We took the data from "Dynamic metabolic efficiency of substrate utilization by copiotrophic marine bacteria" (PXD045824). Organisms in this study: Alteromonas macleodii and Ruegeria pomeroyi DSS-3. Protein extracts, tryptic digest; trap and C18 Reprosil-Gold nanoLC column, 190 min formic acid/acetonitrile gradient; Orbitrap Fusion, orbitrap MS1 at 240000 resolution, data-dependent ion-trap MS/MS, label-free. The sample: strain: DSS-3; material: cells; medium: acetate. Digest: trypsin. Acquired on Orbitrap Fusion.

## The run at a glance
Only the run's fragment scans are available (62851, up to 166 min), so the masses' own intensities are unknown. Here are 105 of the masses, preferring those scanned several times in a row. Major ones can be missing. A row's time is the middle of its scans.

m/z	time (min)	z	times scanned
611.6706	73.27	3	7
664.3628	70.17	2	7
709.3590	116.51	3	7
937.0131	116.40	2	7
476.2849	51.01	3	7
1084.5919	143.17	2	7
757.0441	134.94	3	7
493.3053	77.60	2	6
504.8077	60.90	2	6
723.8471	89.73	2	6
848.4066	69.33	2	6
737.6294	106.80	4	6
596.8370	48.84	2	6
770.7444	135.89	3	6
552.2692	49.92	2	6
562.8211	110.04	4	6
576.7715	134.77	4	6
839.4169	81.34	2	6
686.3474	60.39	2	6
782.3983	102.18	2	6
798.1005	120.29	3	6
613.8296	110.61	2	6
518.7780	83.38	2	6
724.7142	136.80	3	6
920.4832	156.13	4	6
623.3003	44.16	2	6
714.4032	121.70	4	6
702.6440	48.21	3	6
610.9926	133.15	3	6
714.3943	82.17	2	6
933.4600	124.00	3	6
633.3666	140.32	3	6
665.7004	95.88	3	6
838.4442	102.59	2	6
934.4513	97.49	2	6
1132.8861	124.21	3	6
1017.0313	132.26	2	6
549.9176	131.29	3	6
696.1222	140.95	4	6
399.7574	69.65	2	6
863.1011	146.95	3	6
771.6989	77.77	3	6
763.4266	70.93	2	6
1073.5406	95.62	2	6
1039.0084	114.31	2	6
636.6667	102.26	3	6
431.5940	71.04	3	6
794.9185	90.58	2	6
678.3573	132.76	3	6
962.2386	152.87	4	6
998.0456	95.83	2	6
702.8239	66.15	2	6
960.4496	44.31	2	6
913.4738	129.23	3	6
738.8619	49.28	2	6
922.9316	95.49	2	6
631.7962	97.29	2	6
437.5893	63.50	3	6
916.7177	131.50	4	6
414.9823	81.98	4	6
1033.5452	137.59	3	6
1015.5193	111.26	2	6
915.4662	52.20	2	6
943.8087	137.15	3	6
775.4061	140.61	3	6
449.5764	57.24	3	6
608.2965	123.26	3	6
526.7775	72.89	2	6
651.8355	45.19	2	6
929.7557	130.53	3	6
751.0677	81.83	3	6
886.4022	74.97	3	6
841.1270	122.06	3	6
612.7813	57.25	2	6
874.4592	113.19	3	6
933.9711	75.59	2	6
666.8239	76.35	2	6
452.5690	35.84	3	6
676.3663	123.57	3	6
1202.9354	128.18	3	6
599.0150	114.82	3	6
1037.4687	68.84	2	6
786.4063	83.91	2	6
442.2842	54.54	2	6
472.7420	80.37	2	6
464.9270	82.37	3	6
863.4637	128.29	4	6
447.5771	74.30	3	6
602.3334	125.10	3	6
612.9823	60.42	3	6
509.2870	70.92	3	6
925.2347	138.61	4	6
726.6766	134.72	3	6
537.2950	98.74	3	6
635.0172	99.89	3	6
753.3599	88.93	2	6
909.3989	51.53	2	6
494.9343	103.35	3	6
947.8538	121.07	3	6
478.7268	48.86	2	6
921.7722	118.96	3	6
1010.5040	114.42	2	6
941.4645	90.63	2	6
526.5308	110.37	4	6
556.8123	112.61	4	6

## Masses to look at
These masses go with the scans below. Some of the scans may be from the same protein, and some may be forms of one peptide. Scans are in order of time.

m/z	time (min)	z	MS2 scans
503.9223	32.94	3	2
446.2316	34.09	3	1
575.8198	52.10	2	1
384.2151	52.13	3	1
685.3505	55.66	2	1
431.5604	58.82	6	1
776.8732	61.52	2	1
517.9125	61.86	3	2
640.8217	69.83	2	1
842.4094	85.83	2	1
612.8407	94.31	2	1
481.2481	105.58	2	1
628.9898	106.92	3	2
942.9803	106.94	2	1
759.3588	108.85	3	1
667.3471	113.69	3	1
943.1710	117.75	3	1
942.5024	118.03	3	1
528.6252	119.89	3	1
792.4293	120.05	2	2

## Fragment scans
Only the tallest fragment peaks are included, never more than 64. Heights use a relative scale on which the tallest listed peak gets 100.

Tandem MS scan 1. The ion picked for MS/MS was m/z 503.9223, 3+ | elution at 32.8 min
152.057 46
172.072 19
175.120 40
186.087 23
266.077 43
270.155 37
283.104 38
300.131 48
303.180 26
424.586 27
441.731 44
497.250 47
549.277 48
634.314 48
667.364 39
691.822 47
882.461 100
Ranking:
1) NGQISQGGTGAHVQR (0.99)
Assignments:
  175.120 y1 +R
  303.180 y2 +Q
  270.155 y4 2+ +HV
  667.364 y6 +GA
  882.461 y9 +GGT
  441.731 y9 2+
  549.277 y11 2+ +SQ
  172.072 b2 +NG
  300.131 b3 +Q
  497.250 y10-NH3 2+
  283.104 b3-NH3
  186.087 internal GQ

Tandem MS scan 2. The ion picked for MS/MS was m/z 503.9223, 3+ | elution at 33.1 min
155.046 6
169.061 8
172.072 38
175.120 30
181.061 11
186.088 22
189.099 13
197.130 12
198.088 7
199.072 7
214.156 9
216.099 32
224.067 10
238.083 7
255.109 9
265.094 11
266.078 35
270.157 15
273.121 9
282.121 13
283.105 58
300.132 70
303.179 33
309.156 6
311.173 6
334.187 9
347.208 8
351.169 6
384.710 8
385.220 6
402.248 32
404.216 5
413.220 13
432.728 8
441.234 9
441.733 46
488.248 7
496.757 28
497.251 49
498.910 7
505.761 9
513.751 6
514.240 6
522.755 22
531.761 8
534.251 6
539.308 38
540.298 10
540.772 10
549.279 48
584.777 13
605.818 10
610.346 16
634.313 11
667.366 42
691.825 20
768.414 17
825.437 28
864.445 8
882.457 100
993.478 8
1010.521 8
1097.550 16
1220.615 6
Same precursor as scan 1 and at about the same time. Recurring here: scan 1's b3, y1, y2, y4 2+, y6, y9, y9 2+ and y11 2+.
Ranking:
1) NGQISQGGTGAHVQR (0.99)
Assignments:
  175.120 y1 +R
  303.179 y2 +Q
  402.248 y3 +V
  539.308 y4 +H
  270.157 y4 2+
  610.346 y5 +A
  667.366 y6 +G
  334.187 y6 2+
  768.414 y7 +T
  384.710 y7 2+
  825.437 y8 +G
  882.457 y9 +G
  441.733 y9 2+
  1010.521 y10 +Q
  505.761 y10 2+
  1097.550 y11 +S
  549.279 y11 2+
  605.818 y12 2+ +I
  172.072 b2 +NG
  300.132 b3 +Q
  413.220 b4 +I
  385.220 y3-NH3
  404.216 y8-H2O 2+
  864.445 y9-H2O
  432.728 y9-H2O 2+
  496.757 y10-H2O 2+
  497.251 y10-NH3 2+
  155.046 b2-NH3
  282.121 b3-H2O
  283.105 b3-NH3
  186.088 internal GQ
  198.088 internal SQ-H2O
  216.099 internal SQ
  255.109 internal SQG-H2O
  273.121 internal SQG

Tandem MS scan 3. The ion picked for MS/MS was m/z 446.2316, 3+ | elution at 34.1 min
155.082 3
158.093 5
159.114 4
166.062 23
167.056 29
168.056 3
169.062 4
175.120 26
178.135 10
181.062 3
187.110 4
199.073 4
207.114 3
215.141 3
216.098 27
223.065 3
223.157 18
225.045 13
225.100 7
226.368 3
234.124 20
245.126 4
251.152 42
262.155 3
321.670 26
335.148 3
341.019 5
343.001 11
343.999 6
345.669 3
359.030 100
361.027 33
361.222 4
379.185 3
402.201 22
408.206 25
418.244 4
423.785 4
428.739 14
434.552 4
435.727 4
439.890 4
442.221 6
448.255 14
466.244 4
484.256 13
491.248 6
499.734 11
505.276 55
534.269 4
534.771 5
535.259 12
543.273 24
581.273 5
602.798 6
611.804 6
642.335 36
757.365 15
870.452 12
Ranking:
1) LHSQLDHGSVSR isolated at M+1 (0.99)
Assignments:
  175.120 y1 +R
  262.155 y2 +S
  361.222 y3 +V
  448.255 y4 +S
  505.276 y5 +G
  642.335 y6 +H
  321.670 y6 2+
  757.365 y7 +D
  379.185 y7 2+
  870.452 y8 +L
  435.727 y8 2+
  543.273 y10 2+ +SQ
  611.804 y11 2+ +H
  408.206 y11 3+
  251.152 b2 +LH
  466.244 b4 +SQ
  158.093 y1-NH3
  245.126 y2-NH3
  491.248 y9-NH3 2+
  534.269 y10-H2O 2+
  602.798 y11-H2O 2+
  223.157 a2
  159.114 internal SV-CO
  187.110 internal SV
  216.098 internal SQ
  225.100 internal HS
  534.771 y10-H2O 2+ M+1

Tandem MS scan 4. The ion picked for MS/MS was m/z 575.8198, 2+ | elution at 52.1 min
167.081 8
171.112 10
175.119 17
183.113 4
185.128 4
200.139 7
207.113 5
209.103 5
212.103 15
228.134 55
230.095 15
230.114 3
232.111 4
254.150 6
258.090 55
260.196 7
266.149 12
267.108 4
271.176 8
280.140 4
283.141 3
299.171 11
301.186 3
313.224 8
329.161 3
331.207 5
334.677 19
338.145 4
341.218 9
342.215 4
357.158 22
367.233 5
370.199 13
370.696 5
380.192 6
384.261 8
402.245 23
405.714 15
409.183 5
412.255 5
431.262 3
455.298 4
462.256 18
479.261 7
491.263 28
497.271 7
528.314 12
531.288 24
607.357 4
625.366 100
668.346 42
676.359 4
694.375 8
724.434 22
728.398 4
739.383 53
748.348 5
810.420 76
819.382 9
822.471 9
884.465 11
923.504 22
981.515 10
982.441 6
Ranking:
1) GGLLAAHEAGVR (0.99)
Assignments:
  175.119 y1 +R
  331.207 y3 +GV
  402.245 y4 +A
  531.288 y5 +E
  668.346 y6 +H
  334.677 y6 2+
  739.383 y7 +A
  370.199 y7 2+
  810.420 y8 +A
  405.714 y8 2+
  923.504 y9 +L
  462.256 y9 2+
  228.134 b3 +GGL
  341.218 b4 +L
  412.255 b5 +A
  200.139 a3
  313.224 a4
  384.261 a5
  185.128 internal LA
  209.103 internal AH
  267.108 internal HE
  280.140 internal AAH
  338.145 internal AHE
  409.183 internal AAHE
Probably co-isolated: AVPC[+57.0215]VPPGQVK/2 at m/z 576.31, with b2 171.112, y4 431.262, y5 528.314, y6 625.366, y7 724.434, y8 884.465, y9 981.515

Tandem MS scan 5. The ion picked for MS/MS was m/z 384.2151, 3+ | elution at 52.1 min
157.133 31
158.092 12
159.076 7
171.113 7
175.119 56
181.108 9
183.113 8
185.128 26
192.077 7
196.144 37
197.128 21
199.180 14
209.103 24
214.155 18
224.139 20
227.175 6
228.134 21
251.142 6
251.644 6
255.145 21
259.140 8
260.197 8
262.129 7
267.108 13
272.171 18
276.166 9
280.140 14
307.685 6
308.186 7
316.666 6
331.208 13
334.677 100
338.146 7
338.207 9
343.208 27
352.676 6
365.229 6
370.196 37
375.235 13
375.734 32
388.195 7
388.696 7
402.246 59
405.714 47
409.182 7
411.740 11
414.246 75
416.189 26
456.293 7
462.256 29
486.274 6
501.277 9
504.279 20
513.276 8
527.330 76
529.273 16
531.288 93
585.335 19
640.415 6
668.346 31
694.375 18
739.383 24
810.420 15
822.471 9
The same neutral mass as scan 4, in a different charge state and at about the same time. The peaks in common include scan 4's y5, y6, y6 2+, y7, y7 2+, y8, y8 2+ and y9 2+.
Ranking:
1) GGLLAAHEAGVR (0.99)
Assignments:
  175.119 y1 +R
  331.208 y3 +GV
  402.246 y4 +A
  531.288 y5 +E
  668.346 y6 +H
  334.677 y6 2+
  739.383 y7 +A
  370.196 y7 2+
  810.420 y8 +A
  405.714 y8 2+
  462.256 y9 2+ +L
  228.134 b3 +GGL
  158.092 y1-NH3
  513.276 y5-H2O
  157.133 internal LA-CO
  171.113 internal GL
  181.108 internal AH-CO
  185.128 internal LA
  199.180 internal LL-CO
  209.103 internal AH
  227.175 internal LL
  267.108 internal HE
  280.140 internal AAH
  338.146 internal AHE
  409.182 internal AAHE

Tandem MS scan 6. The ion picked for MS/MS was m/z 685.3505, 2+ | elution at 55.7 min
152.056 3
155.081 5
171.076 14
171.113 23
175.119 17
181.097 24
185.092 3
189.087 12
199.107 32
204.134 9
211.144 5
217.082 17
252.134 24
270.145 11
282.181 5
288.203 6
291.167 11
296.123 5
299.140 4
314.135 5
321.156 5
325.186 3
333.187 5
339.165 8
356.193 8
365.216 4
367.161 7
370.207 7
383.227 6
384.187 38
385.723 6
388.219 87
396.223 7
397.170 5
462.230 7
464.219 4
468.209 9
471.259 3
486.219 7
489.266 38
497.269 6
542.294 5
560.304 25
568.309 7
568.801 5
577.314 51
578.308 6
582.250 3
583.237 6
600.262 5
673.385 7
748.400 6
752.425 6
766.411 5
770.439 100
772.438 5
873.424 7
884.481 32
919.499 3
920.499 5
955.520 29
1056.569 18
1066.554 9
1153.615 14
Ranking:
1) TDPTANPLATPSGK (0.99)
Assignments:
  204.134 y2 +GK
  291.167 y3 +S
  388.219 y4 +P
  489.266 y5 +T
  560.304 y6 +A
  673.385 y7 +L
  770.439 y8 +P
  385.723 y8 2+
  884.481 y9 +N
  955.520 y10 +A
  1056.569 y11 +T
  1153.615 y12 +P
  577.314 y12 2+
  217.082 b2 +TD
  314.135 b3 +P
  486.219 b5 +TA
  600.262 b6 +N
  370.207 y4-H2O
  471.259 y5-H2O
  542.294 y6-H2O
  752.425 y8-H2O
  568.309 y12-H2O 2+
  568.801 y12-NH3 2+
  296.123 b3-H2O
  397.170 b4-H2O
  468.209 b5-H2O
  582.250 b6-H2O
  583.237 b6-NH3
  189.087 a2
  171.113 internal PT-CO
  181.097 internal PT-H2O
  185.092 internal PS
  199.107 internal PT
  211.144 internal PL
  252.134 internal PTA-H2O
  270.145 internal PTA
  282.181 internal PLA
  325.186 internal NPL
  383.227 internal PLAT
  384.187 internal PTAN
  396.223 internal ANPL

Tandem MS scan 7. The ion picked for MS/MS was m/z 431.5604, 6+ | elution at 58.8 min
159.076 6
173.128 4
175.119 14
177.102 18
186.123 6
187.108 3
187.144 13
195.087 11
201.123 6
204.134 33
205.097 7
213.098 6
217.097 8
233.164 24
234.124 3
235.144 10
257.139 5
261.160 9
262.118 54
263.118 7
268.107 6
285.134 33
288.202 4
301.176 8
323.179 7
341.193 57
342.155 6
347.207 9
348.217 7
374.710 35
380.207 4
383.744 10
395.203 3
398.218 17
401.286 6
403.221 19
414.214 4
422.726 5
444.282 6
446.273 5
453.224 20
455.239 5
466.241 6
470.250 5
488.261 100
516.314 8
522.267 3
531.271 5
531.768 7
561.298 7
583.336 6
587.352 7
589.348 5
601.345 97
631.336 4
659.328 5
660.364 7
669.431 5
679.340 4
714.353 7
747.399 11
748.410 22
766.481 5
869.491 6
Ranking: unassigned
Some peaks fit a peptide that may have been co-isolated: GGFLFHGK/2 at m/z 431.73, with y2 204.134, b3 262.118, y3 341.193, y4 488.261, b5 522.267, y5 601.345, b6 659.328, y6 748.410

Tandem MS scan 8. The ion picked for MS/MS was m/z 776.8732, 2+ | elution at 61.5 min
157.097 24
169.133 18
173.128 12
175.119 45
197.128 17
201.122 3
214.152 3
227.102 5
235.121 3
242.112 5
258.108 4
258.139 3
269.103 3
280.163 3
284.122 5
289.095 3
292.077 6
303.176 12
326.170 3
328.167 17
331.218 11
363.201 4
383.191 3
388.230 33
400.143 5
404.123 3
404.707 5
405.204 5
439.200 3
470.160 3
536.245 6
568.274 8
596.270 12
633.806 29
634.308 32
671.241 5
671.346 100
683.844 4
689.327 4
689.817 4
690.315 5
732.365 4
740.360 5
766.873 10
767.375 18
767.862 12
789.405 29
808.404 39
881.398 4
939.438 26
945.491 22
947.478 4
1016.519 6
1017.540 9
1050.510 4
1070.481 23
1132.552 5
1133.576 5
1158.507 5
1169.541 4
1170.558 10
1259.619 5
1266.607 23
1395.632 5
Ranking:
1) GVEPVMMHPADAAAR isolated at M+1 (0.99)
Assignments:
  175.119 y1 +R
  388.230 y4 +AAA
  671.346 y7 +PAD
  808.404 y8 +H
  404.707 y8 2+
  939.438 y9 +M
  1070.481 y10 +M
  1169.541 y11 +V
  1266.607 y12 +P
  633.806 y12 2+
  157.097 b2 +GV
  383.191 b4 +EP
  881.398 b8
  689.817 y13-NH3 2+
  767.375 parent-H2O 2+
  767.862 parent-NH3 2+
  169.133 internal PV-CO
  197.128 internal PV
  227.102 internal EP
  235.121 internal HP
  258.108 internal ADA
  284.122 internal PAD
  326.170 internal VEP
  328.167 internal PVM
  400.143 internal MMH
  596.270 internal PVMMH
  405.204 y8 2+ M+1
  634.308 y12 2+ M+1
  690.315 y13-NH3 2+ M+1

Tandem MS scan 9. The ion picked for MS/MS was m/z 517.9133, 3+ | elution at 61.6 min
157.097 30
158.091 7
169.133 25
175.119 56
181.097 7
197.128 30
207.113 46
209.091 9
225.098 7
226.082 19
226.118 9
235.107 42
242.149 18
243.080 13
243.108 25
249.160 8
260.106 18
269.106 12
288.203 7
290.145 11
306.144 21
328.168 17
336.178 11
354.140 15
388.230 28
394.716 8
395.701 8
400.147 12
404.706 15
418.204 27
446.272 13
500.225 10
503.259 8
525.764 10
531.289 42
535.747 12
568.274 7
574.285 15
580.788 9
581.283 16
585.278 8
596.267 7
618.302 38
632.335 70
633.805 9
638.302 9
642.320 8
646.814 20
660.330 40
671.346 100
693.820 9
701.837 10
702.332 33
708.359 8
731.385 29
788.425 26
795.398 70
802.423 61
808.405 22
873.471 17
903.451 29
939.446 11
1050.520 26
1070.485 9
Ranking:
1) GVEPVMMHPADAAAR (0.90)
Assignments:
  175.119 y1 +R
  388.230 y4 +AAA
  503.259 y5 +D
  671.346 y7 +PA
  336.178 y7 2+
  808.405 y8 +H
  404.706 y8 2+
  939.446 y9 +M
  1070.485 y10 +M
  535.747 y10 2+
  585.278 y11 2+ +V
  633.805 y12 2+ +P
  157.097 b2 +GV
  158.091 y1-NH3
  395.701 y8-H2O 2+
  328.168 internal PVM
  400.147 internal MMH
  596.267 internal PVMMH
Probably co-isolated: MQNQFDKELQDR/3 at m/z 517.91, with b2 260.106, y2 290.145, y3 418.204, y4 531.289, y5 660.330, y6 788.425, y7 903.451, y8 1050.520

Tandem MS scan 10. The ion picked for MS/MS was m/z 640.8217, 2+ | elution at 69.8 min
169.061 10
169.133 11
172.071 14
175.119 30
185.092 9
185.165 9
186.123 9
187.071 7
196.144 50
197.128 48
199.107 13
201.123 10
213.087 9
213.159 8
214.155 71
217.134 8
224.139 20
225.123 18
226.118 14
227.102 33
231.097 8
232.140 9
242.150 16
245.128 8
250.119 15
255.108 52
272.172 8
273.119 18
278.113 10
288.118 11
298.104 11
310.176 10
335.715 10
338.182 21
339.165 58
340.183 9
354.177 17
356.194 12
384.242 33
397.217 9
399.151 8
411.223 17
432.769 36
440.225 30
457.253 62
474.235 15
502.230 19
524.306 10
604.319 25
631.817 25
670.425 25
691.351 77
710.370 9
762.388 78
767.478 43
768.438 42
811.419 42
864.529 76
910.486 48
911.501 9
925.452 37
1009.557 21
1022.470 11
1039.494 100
Ranking:
1) QINYASFPQGR (0.99)
Assignments:
  175.119 y1 +R
  232.140 y2 +G
  457.253 y4 +PQ
  604.319 y5 +F
  691.351 y6 +S
  762.388 y7 +A
  925.452 y8 +Y
  1039.494 y9 +N
  242.150 b2 +QI
  356.194 b3 +N
  440.225 y4-NH3
  1022.470 y9-NH3
  224.139 b2-H2O
  225.123 b2-NH3
  338.182 b3-H2O
  339.165 b3-NH3
  502.230 b4-NH3
  214.155 a2
  631.817 parent-H2O 2+
  217.134 internal FP-CO
  226.118 internal PQ
  245.128 internal FP
  250.119 internal NY-CO
  278.113 internal NY

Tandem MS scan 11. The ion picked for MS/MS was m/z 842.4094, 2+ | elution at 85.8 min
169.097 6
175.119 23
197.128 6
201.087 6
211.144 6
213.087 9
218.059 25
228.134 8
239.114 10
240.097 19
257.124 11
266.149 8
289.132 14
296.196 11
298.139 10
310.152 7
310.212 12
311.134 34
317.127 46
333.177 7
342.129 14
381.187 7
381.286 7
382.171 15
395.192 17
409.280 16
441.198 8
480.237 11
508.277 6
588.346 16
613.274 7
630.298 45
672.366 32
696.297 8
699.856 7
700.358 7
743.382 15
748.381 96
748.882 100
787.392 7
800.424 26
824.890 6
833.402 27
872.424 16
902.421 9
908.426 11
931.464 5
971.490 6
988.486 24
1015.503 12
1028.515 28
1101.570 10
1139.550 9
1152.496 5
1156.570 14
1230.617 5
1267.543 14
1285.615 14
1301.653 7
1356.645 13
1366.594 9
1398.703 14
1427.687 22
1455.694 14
Ranking:
1) QQAAEQGVELPGWDR (0.99)
Assignments:
  175.119 y1 +R
  630.298 y5
  743.382 y6 +L
  872.424 y7 +E
  971.490 y8 +V
  1028.515 y9 +G
  1156.570 y10 +Q
  1285.615 y11 +E
  1356.645 y12 +A
  1427.687 y13 +A
  257.124 b2 +QQ
  613.274 y5-NH3
  1139.550 y10-NH3
  239.114 b2-H2O
  240.097 b2-NH3
  310.152 b3-H2O
  311.134 b3-NH3
  381.187 b4-H2O
  382.171 b4-NH3
  696.297 b7-NH3
  833.402 parent-H2O 2+
Probably co-isolated: SVPPAELGMPDQALTR/2 at m/z 841.43, with y5 588.346, y7 800.424, y8 931.464, y9 988.486, y10 1101.570, y11 1230.617, y12 1301.653, y13 1398.703

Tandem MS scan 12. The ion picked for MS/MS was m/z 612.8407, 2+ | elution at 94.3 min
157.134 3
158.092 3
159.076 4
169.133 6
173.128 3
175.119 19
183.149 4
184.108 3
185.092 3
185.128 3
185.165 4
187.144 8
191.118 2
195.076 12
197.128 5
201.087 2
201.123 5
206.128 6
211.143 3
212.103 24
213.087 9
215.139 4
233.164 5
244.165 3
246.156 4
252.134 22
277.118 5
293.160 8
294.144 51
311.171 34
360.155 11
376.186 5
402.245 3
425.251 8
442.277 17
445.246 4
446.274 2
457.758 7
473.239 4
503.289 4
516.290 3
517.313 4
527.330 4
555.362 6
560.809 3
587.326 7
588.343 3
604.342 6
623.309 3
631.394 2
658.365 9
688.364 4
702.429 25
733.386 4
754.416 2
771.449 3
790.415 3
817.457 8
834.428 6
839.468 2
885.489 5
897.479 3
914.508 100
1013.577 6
Ranking:
1) NPVPDFIPVAR (0.99)
Assignments:
  175.119 y1 +R
  246.156 y2 +A
  442.277 y4 +PV
  555.362 y5 +I
  702.429 y6 +F
  817.457 y7 +D
  914.508 y8 +P
  457.758 y8 2+
  1013.577 y9 +V
  212.103 b2 +NP
  311.171 b3 +V
  158.092 y1-NH3
  425.251 y4-NH3
  897.479 y8-NH3
  195.076 b2-NH3
  293.160 b3-H2O
  294.144 b3-NH3
  184.108 a2
  169.133 internal PV-CO
  183.149 internal IP-CO
  185.092 internal PD-CO
  197.128 internal PV
  211.143 internal IP
  213.087 internal PD
  360.155 internal PDF
  473.239 internal PDFI
Probably co-isolated: IFDLQGNDVTETTLNR/3 at m/z 612.64, with b3 376.186, y3 402.245, y4 503.289, y5 604.342, y6 733.386, y7 834.428

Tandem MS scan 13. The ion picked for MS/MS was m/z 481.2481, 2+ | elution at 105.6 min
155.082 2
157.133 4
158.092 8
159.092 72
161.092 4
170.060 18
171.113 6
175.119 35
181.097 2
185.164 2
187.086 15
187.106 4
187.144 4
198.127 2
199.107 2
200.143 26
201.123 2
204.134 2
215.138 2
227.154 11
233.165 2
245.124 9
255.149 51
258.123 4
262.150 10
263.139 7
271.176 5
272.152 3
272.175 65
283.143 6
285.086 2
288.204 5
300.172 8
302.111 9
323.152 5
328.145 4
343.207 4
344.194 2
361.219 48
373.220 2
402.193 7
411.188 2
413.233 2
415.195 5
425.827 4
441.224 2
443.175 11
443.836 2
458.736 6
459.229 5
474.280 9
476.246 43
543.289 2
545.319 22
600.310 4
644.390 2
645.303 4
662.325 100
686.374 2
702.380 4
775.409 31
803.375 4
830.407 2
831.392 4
Ranking:
1) WLWDVSR (0.99)
Assignments:
  175.119 y1 +R
  262.150 y2 +S
  361.219 y3 +V
  476.246 y4 +D
  662.325 y5 +W
  775.409 y6 +L
  300.172 b2 +WL
  158.092 y1-NH3
  245.124 y2-NH3
  343.207 y3-H2O
  344.194 y3-NH3
  645.303 y5-NH3
  323.152 y5-NH3 2+
  272.175 a2
  187.106 internal VS
  302.111 internal WD
  415.195 internal LWD
  159.092 imm(W)

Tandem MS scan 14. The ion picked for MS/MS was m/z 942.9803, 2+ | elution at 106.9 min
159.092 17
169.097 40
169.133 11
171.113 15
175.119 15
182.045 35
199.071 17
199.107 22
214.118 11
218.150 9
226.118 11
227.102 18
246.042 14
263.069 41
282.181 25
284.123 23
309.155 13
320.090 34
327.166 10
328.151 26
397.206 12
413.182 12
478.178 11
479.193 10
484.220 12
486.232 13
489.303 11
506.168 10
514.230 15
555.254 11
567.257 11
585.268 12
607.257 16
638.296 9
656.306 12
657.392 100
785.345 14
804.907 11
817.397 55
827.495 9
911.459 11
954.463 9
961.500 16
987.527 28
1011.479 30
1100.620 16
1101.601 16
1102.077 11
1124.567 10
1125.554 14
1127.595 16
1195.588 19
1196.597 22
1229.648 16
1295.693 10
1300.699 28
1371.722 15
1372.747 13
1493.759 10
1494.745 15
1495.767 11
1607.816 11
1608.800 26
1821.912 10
Ranking:
1) TPEWAAEIC[+57.0215]GIPAGTIAK (0.99)
Assignments:
  218.150 y2 +AK
  489.303 y5 +GTI
  657.392 y7 +PA
  827.495 y9 +GI
  987.527 y10 +C[+57.0215]
  1100.620 y11 +I
  1229.648 y12 +E
  1300.699 y13 +A
  1371.722 y14 +A
  199.107 b2 +TP
  328.151 b3 +E
  514.230 b4 +W
  585.268 b5 +A
  656.306 b6 +A
  785.345 b7 +E
  567.257 b5-H2O
  638.296 b6-H2O
  171.113 a2
  486.232 a4
  226.118 internal PAG
  282.181 internal IPA
  327.166 internal PAGT
  413.182 internal PEW
  484.220 internal PEWA
  555.254 internal PEWAA
  159.092 imm(W)

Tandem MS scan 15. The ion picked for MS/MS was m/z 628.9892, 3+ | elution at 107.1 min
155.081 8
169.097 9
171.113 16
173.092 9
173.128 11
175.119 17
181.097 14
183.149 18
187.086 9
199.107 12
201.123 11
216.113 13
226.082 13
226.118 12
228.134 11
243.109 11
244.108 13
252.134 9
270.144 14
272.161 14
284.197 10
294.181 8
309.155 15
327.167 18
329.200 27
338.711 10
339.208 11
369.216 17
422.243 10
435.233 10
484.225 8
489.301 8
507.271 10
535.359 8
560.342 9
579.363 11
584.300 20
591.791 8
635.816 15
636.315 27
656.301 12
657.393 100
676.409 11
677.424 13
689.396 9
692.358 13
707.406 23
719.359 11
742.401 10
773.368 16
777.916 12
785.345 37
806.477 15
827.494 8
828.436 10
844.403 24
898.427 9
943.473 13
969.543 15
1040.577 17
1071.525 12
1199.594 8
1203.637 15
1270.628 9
Same neutral mass as scan 14, in a different charge state and at about the same time. The peaks in common include that scan's b2, b6, b7, y5, y7 and y9.
Ranking:
1) TPEWAAEIC[+57.0215]GIPAGTIAK (0.90)
Assignments:
  489.301 y5
  560.342 y6 +A
  657.393 y7 +P
  329.200 y7 2+
  827.494 y9 +GI
  199.107 b2 +TP
  656.301 b6
  785.345 b7 +E
  898.427 b8 +I
  201.123 y2-NH3
  272.161 y6-NH3 2+
  181.097 b2-H2O
  171.113 a2
  226.118 internal PAG
  327.167 internal PAGT

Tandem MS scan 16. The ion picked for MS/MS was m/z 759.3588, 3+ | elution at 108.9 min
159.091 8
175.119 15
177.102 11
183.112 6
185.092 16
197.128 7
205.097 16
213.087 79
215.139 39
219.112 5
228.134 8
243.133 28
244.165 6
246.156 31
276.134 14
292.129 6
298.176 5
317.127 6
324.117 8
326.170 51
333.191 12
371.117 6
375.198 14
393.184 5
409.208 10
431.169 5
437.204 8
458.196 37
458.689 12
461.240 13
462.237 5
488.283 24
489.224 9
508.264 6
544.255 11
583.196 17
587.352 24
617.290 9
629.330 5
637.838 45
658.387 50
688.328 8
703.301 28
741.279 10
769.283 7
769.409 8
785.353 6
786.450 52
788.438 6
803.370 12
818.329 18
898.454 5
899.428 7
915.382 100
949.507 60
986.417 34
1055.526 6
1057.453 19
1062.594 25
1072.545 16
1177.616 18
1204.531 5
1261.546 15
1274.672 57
Ranking:
1) VSDTFDSSLYASERVMIEAR (0.15)
2) NWSLIVSDDGSSDDSPAILER (0.15)
3) something else (0.70)
More than one sequence is compatible with the scan.
Assignments under the best match:
  175.119 y1 +R
  246.156 y2 +A
  375.198 y3 +E
  488.283 y4 +I
  1072.545 y9-H2O

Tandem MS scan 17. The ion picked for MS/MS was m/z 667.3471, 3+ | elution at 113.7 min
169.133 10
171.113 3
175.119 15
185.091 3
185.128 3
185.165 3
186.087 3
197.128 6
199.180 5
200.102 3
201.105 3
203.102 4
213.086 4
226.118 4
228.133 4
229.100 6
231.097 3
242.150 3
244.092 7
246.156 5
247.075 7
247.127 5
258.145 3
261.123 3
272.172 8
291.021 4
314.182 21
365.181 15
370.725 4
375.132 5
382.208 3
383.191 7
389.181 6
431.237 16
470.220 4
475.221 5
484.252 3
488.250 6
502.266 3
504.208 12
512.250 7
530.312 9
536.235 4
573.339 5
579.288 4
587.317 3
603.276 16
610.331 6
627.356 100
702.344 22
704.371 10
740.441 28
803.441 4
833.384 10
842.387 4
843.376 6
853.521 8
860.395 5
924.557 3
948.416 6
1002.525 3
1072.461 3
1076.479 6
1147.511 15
Ranking:
1) DPYQVVMDQAILPVGQAR (0.99)
Assignments:
  175.119 y1 +R
  246.156 y2 +A
  431.237 y4 +GQ
  627.356 y6 +PV
  314.182 y6 2+
  740.441 y7 +L
  370.725 y7 2+
  853.521 y8 +I
  924.557 y9 +A
  213.086 b2 +DP
  504.208 b4 +YQ
  603.276 b5 +V
  702.344 b6 +V
  833.384 b7 +M
  948.416 b8 +D
  1076.479 b9 +Q
  1147.511 b10 +A
  610.331 y6-NH3
  185.091 a2
  169.133 internal PV-CO
  185.128 internal AI
  186.087 internal GQ
  197.128 internal PV
  200.102 internal QA
  228.133 internal QV
  244.092 internal DQ
  247.075 internal MD
  261.123 internal PY
  375.132 internal MDQ
  382.208 internal PVGQ
  389.181 internal PYQ
  488.250 internal PYQV
  587.317 internal PYQVV

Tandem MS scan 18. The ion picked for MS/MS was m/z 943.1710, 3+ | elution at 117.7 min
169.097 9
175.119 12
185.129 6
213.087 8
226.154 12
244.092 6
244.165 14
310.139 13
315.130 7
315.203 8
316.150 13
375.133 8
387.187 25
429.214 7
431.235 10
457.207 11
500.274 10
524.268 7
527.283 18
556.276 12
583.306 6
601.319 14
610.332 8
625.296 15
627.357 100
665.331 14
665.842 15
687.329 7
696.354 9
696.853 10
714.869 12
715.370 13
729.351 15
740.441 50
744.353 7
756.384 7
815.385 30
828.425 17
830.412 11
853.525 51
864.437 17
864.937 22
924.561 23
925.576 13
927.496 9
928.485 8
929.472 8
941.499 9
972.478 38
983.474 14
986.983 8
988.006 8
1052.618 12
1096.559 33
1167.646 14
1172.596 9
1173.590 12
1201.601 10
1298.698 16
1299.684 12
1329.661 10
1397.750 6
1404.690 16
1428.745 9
Ranking:
1) SDIALTPKDPYQVVMDQAILPVGQAR isolated at M+2 (0.99)
Assignments:
  175.119 y1 +R
  431.235 y4 +GQA
  627.357 y6 +PV
  740.441 y7 +L
  853.525 y8 +I
  924.561 y9 +A
  1052.618 y10 +Q
  1167.646 y11 +D
  1298.698 y12 +M
  1397.750 y13 +V
  316.150 b3 +SDI
  387.187 b4 +A
  500.274 b5 +L
  601.319 b6 +T
  941.499 b9 +PKD
  1201.601 b11 +PY
  1329.661 b12 +Q
  665.331 b12 2+
  1428.745 b13 +V
  714.869 b13 2+
  986.983 b18 2+
  610.332 y6-NH3
  583.306 b6-H2O
  185.129 internal IA
  213.087 internal DP
  226.154 internal PK
  244.092 internal DQ
  315.130 internal DQA
  375.133 internal MDQ
  729.351 internal PKDPYQ
  715.370 b13 2+ M+1

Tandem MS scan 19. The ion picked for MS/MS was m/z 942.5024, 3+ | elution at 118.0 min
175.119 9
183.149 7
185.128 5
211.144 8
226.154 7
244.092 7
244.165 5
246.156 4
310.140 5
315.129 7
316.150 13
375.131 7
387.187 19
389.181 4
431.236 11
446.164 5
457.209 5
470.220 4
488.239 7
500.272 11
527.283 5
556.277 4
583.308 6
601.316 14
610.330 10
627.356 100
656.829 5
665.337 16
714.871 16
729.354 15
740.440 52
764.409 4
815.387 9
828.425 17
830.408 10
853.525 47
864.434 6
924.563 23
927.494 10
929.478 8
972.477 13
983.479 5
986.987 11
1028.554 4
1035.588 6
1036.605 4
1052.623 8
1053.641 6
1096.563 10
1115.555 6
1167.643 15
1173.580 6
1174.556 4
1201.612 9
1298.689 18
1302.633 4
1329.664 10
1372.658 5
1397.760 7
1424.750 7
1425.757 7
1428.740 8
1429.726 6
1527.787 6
Relative to scan 17, the neutral mass is about 825.47 Da heavier. The peaks in common include that scan's y1, y2, y4, y6, y7, y8 and y9. Moved by the same mass: that scan's b4 to 1329.664 (b12 here), b5 to 1428.740 (b13 here), b6 to 1527.787 (b14 here).
Ranking:
1) SDIALTPKDPYQVVMDQAILPVGQAR (0.99)
Assignments:
  175.119 y1 +R
  246.156 y2 +A
  431.236 y4 +GQ
  627.356 y6 +PV
  740.440 y7 +L
  853.525 y8 +I
  924.563 y9 +A
  1052.623 y10 +Q
  1167.643 y11 +D
  1298.689 y12 +M
  1397.760 y13 +V
  316.150 b3 +SDI
  387.187 b4 +A
  500.272 b5 +L
  601.316 b6 +T
  1201.612 b11
  1329.664 b12 +Q
  665.337 b12 2+
  1428.740 b13 +V
  714.871 b13 2+
  1527.787 b14 +V
  764.409 b14 2+
  986.987 b18 2+
  610.330 y6-NH3
  1035.588 y10-NH3
  583.308 b6-H2O
  656.829 b12-NH3 2+
  183.149 internal LP-CO
  185.128 internal IA
  211.144 internal LP
  226.154 internal PK
  244.092 internal DQ
  315.129 internal DQA
  375.131 internal MDQ
  389.181 internal PYQ
  729.354 internal PKDPYQ

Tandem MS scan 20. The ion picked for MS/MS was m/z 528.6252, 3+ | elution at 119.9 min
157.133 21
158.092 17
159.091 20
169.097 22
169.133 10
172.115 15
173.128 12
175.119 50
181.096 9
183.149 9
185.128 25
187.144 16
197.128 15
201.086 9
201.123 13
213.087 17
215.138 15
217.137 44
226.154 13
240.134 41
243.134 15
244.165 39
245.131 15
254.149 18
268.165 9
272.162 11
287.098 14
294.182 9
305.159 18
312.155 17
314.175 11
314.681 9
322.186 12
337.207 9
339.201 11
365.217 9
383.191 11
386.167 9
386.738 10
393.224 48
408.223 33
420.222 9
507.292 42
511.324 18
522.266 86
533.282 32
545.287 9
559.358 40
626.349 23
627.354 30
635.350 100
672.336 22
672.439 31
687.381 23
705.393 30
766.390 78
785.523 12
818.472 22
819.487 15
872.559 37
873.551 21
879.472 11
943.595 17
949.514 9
Ranking:
1) VPAPAAPTIMLEAFR (0.99)
Assignments:
  175.119 y1 +R
  322.186 y2 +F
  393.224 y3 +A
  522.266 y4 +E
  635.350 y5 +L
  766.390 y6 +M
  879.472 y7 +I
  197.128 b2 +VP
  268.165 b3 +A
  365.217 b4 +P
  507.292 b6 +AA
  705.393 b8 +PT
  818.472 b9 +I
  949.514 b10 +M
  158.092 y1-NH3
  305.159 y2-NH3
  687.381 b8-H2O
  169.133 a2
  169.097 internal PA
  187.144 internal TI-CO
  201.086 internal EA
  215.138 internal TI
  217.137 internal IM-CO
  240.134 internal APA
  243.134 internal LE
  245.131 internal IM
  408.223 internal PAPAA
Probably co-isolated: IASLLSIIAR/2 at m/z 528.84, with b2 185.128, b3 272.162, y5 559.358, y6 672.439, y7 785.523, y8 872.559, y9 943.595

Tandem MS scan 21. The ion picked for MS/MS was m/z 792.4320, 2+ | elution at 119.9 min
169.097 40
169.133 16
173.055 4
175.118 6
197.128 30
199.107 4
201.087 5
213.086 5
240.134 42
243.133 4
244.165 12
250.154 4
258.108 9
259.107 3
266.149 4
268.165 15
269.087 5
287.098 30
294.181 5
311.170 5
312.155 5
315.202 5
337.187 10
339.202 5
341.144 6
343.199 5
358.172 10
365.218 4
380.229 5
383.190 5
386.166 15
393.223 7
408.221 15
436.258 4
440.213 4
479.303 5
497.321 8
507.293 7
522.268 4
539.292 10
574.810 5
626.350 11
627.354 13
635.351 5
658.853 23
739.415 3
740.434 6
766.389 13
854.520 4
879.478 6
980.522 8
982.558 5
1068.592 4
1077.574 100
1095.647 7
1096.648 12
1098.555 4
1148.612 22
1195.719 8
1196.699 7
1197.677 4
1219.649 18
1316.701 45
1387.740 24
The same neutral mass as scan 20, in a different charge state and at about the same time. The peaks in common include scan 20's b4, b6, y1, y3, y4, y5, y6 and y7.
Ranking:
1) VPAPAAPTIMLEAFR (0.99)
Assignments:
  175.118 y1 +R
  393.223 y3 +AF
  522.268 y4 +E
  635.351 y5 +L
  766.389 y6 +M
  879.478 y7 +I
  980.522 y8 +T
  1077.574 y9 +P
  539.292 y9 2+
  1148.612 y10 +A
  574.810 y10 2+
  1219.649 y11 +A
  1316.701 y12 +P
  658.853 y12 2+
  1387.740 y13 +A
  197.128 b2 +VP
  268.165 b3 +A
  365.218 b4 +P
  436.258 b5 +A
  507.293 b6 +A
  250.154 b3-H2O
  169.133 a2
  169.097 internal PA
  199.107 internal PT
  201.087 internal EA
  240.134 internal APA
  243.133 internal LE
  266.149 internal PAP
  311.170 internal APAA
  337.187 internal PAPA
  408.221 internal PAPAA

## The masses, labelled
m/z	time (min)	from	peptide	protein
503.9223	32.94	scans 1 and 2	NGQISQGGTGAHVQR	Oxidoreductase, molybdopterin-binding protein (Q5LQU6)
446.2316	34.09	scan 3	LHSQLDHGSVSR isolated at M+1	Oxidoreductase, molybdopterin-binding protein (Q5LQU6)
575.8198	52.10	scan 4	GGLLAAHEAGVR	Oxidoreductase, molybdopterin-binding protein (Q5LQU6)
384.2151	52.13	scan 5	GGLLAAHEAGVR	Oxidoreductase, molybdopterin-binding protein (Q5LQU6)
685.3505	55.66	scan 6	TDPTANPLATPSGK	Oxidoreductase, molybdopterin-binding protein (Q5LQU6)
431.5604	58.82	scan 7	no label	-
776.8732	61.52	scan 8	GVEPVMMHPADAAAR isolated at M+1	Oxidoreductase, molybdopterin-binding protein (Q5LQU6)
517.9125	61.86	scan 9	GVEPVMMHPADAAAR	Oxidoreductase, molybdopterin-binding protein (Q5LQU6)
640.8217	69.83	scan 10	QINYASFPQGR	Oxidoreductase, molybdopterin-binding protein (Q5LQU6)
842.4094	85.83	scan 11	QQAAEQGVELPGWDR	Oxidoreductase, molybdopterin-binding protein (Q5LQU6)
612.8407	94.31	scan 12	NPVPDFIPVAR	Oxidoreductase, molybdopterin-binding protein (Q5LQU6)
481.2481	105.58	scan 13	WLWDVSR	Oxidoreductase, molybdopterin-binding protein (Q5LQU6)
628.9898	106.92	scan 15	TPEWAAEIC[+57.0215]GIPAGTIAK	Oxidoreductase, molybdopterin-binding protein (Q5LQU6)
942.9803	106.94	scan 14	TPEWAAEIC[+57.0215]GIPAGTIAK	Oxidoreductase, molybdopterin-binding protein (Q5LQU6)
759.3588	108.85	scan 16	VSDTFDSSLYASERVMIEAR (only a guess)	-
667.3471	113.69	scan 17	DPYQVVMDQAILPVGQAR	Oxidoreductase, molybdopterin-binding protein (Q5LQU6)
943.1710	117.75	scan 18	SDIALTPKDPYQVVMDQAILPVGQAR isolated at M+2	Oxidoreductase, molybdopterin-binding protein (Q5LQU6)
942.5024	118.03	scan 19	SDIALTPKDPYQVVMDQAILPVGQAR	Oxidoreductase, molybdopterin-binding protein (Q5LQU6)
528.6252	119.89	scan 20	VPAPAAPTIMLEAFR	Oxidoreductase, molybdopterin-binding protein (Q5LQU6)
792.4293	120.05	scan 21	VPAPAAPTIMLEAFR	Oxidoreductase, molybdopterin-binding protein (Q5LQU6)

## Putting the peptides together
- Scans 1, 2, 3, 4, 5, 6, 8, 9, 10, 11, 12, 13, 14, 15, 17, 18, 19, 20 and 21: 13 peptides of Oxidoreductase, molybdopterin-binding protein (SPO2389, Q5LQU6). These scans cover residues 202-228, 301-318, 382-403, 484-509, 540-561, 570-598, 646-657 and 663-677 of its 760 residues.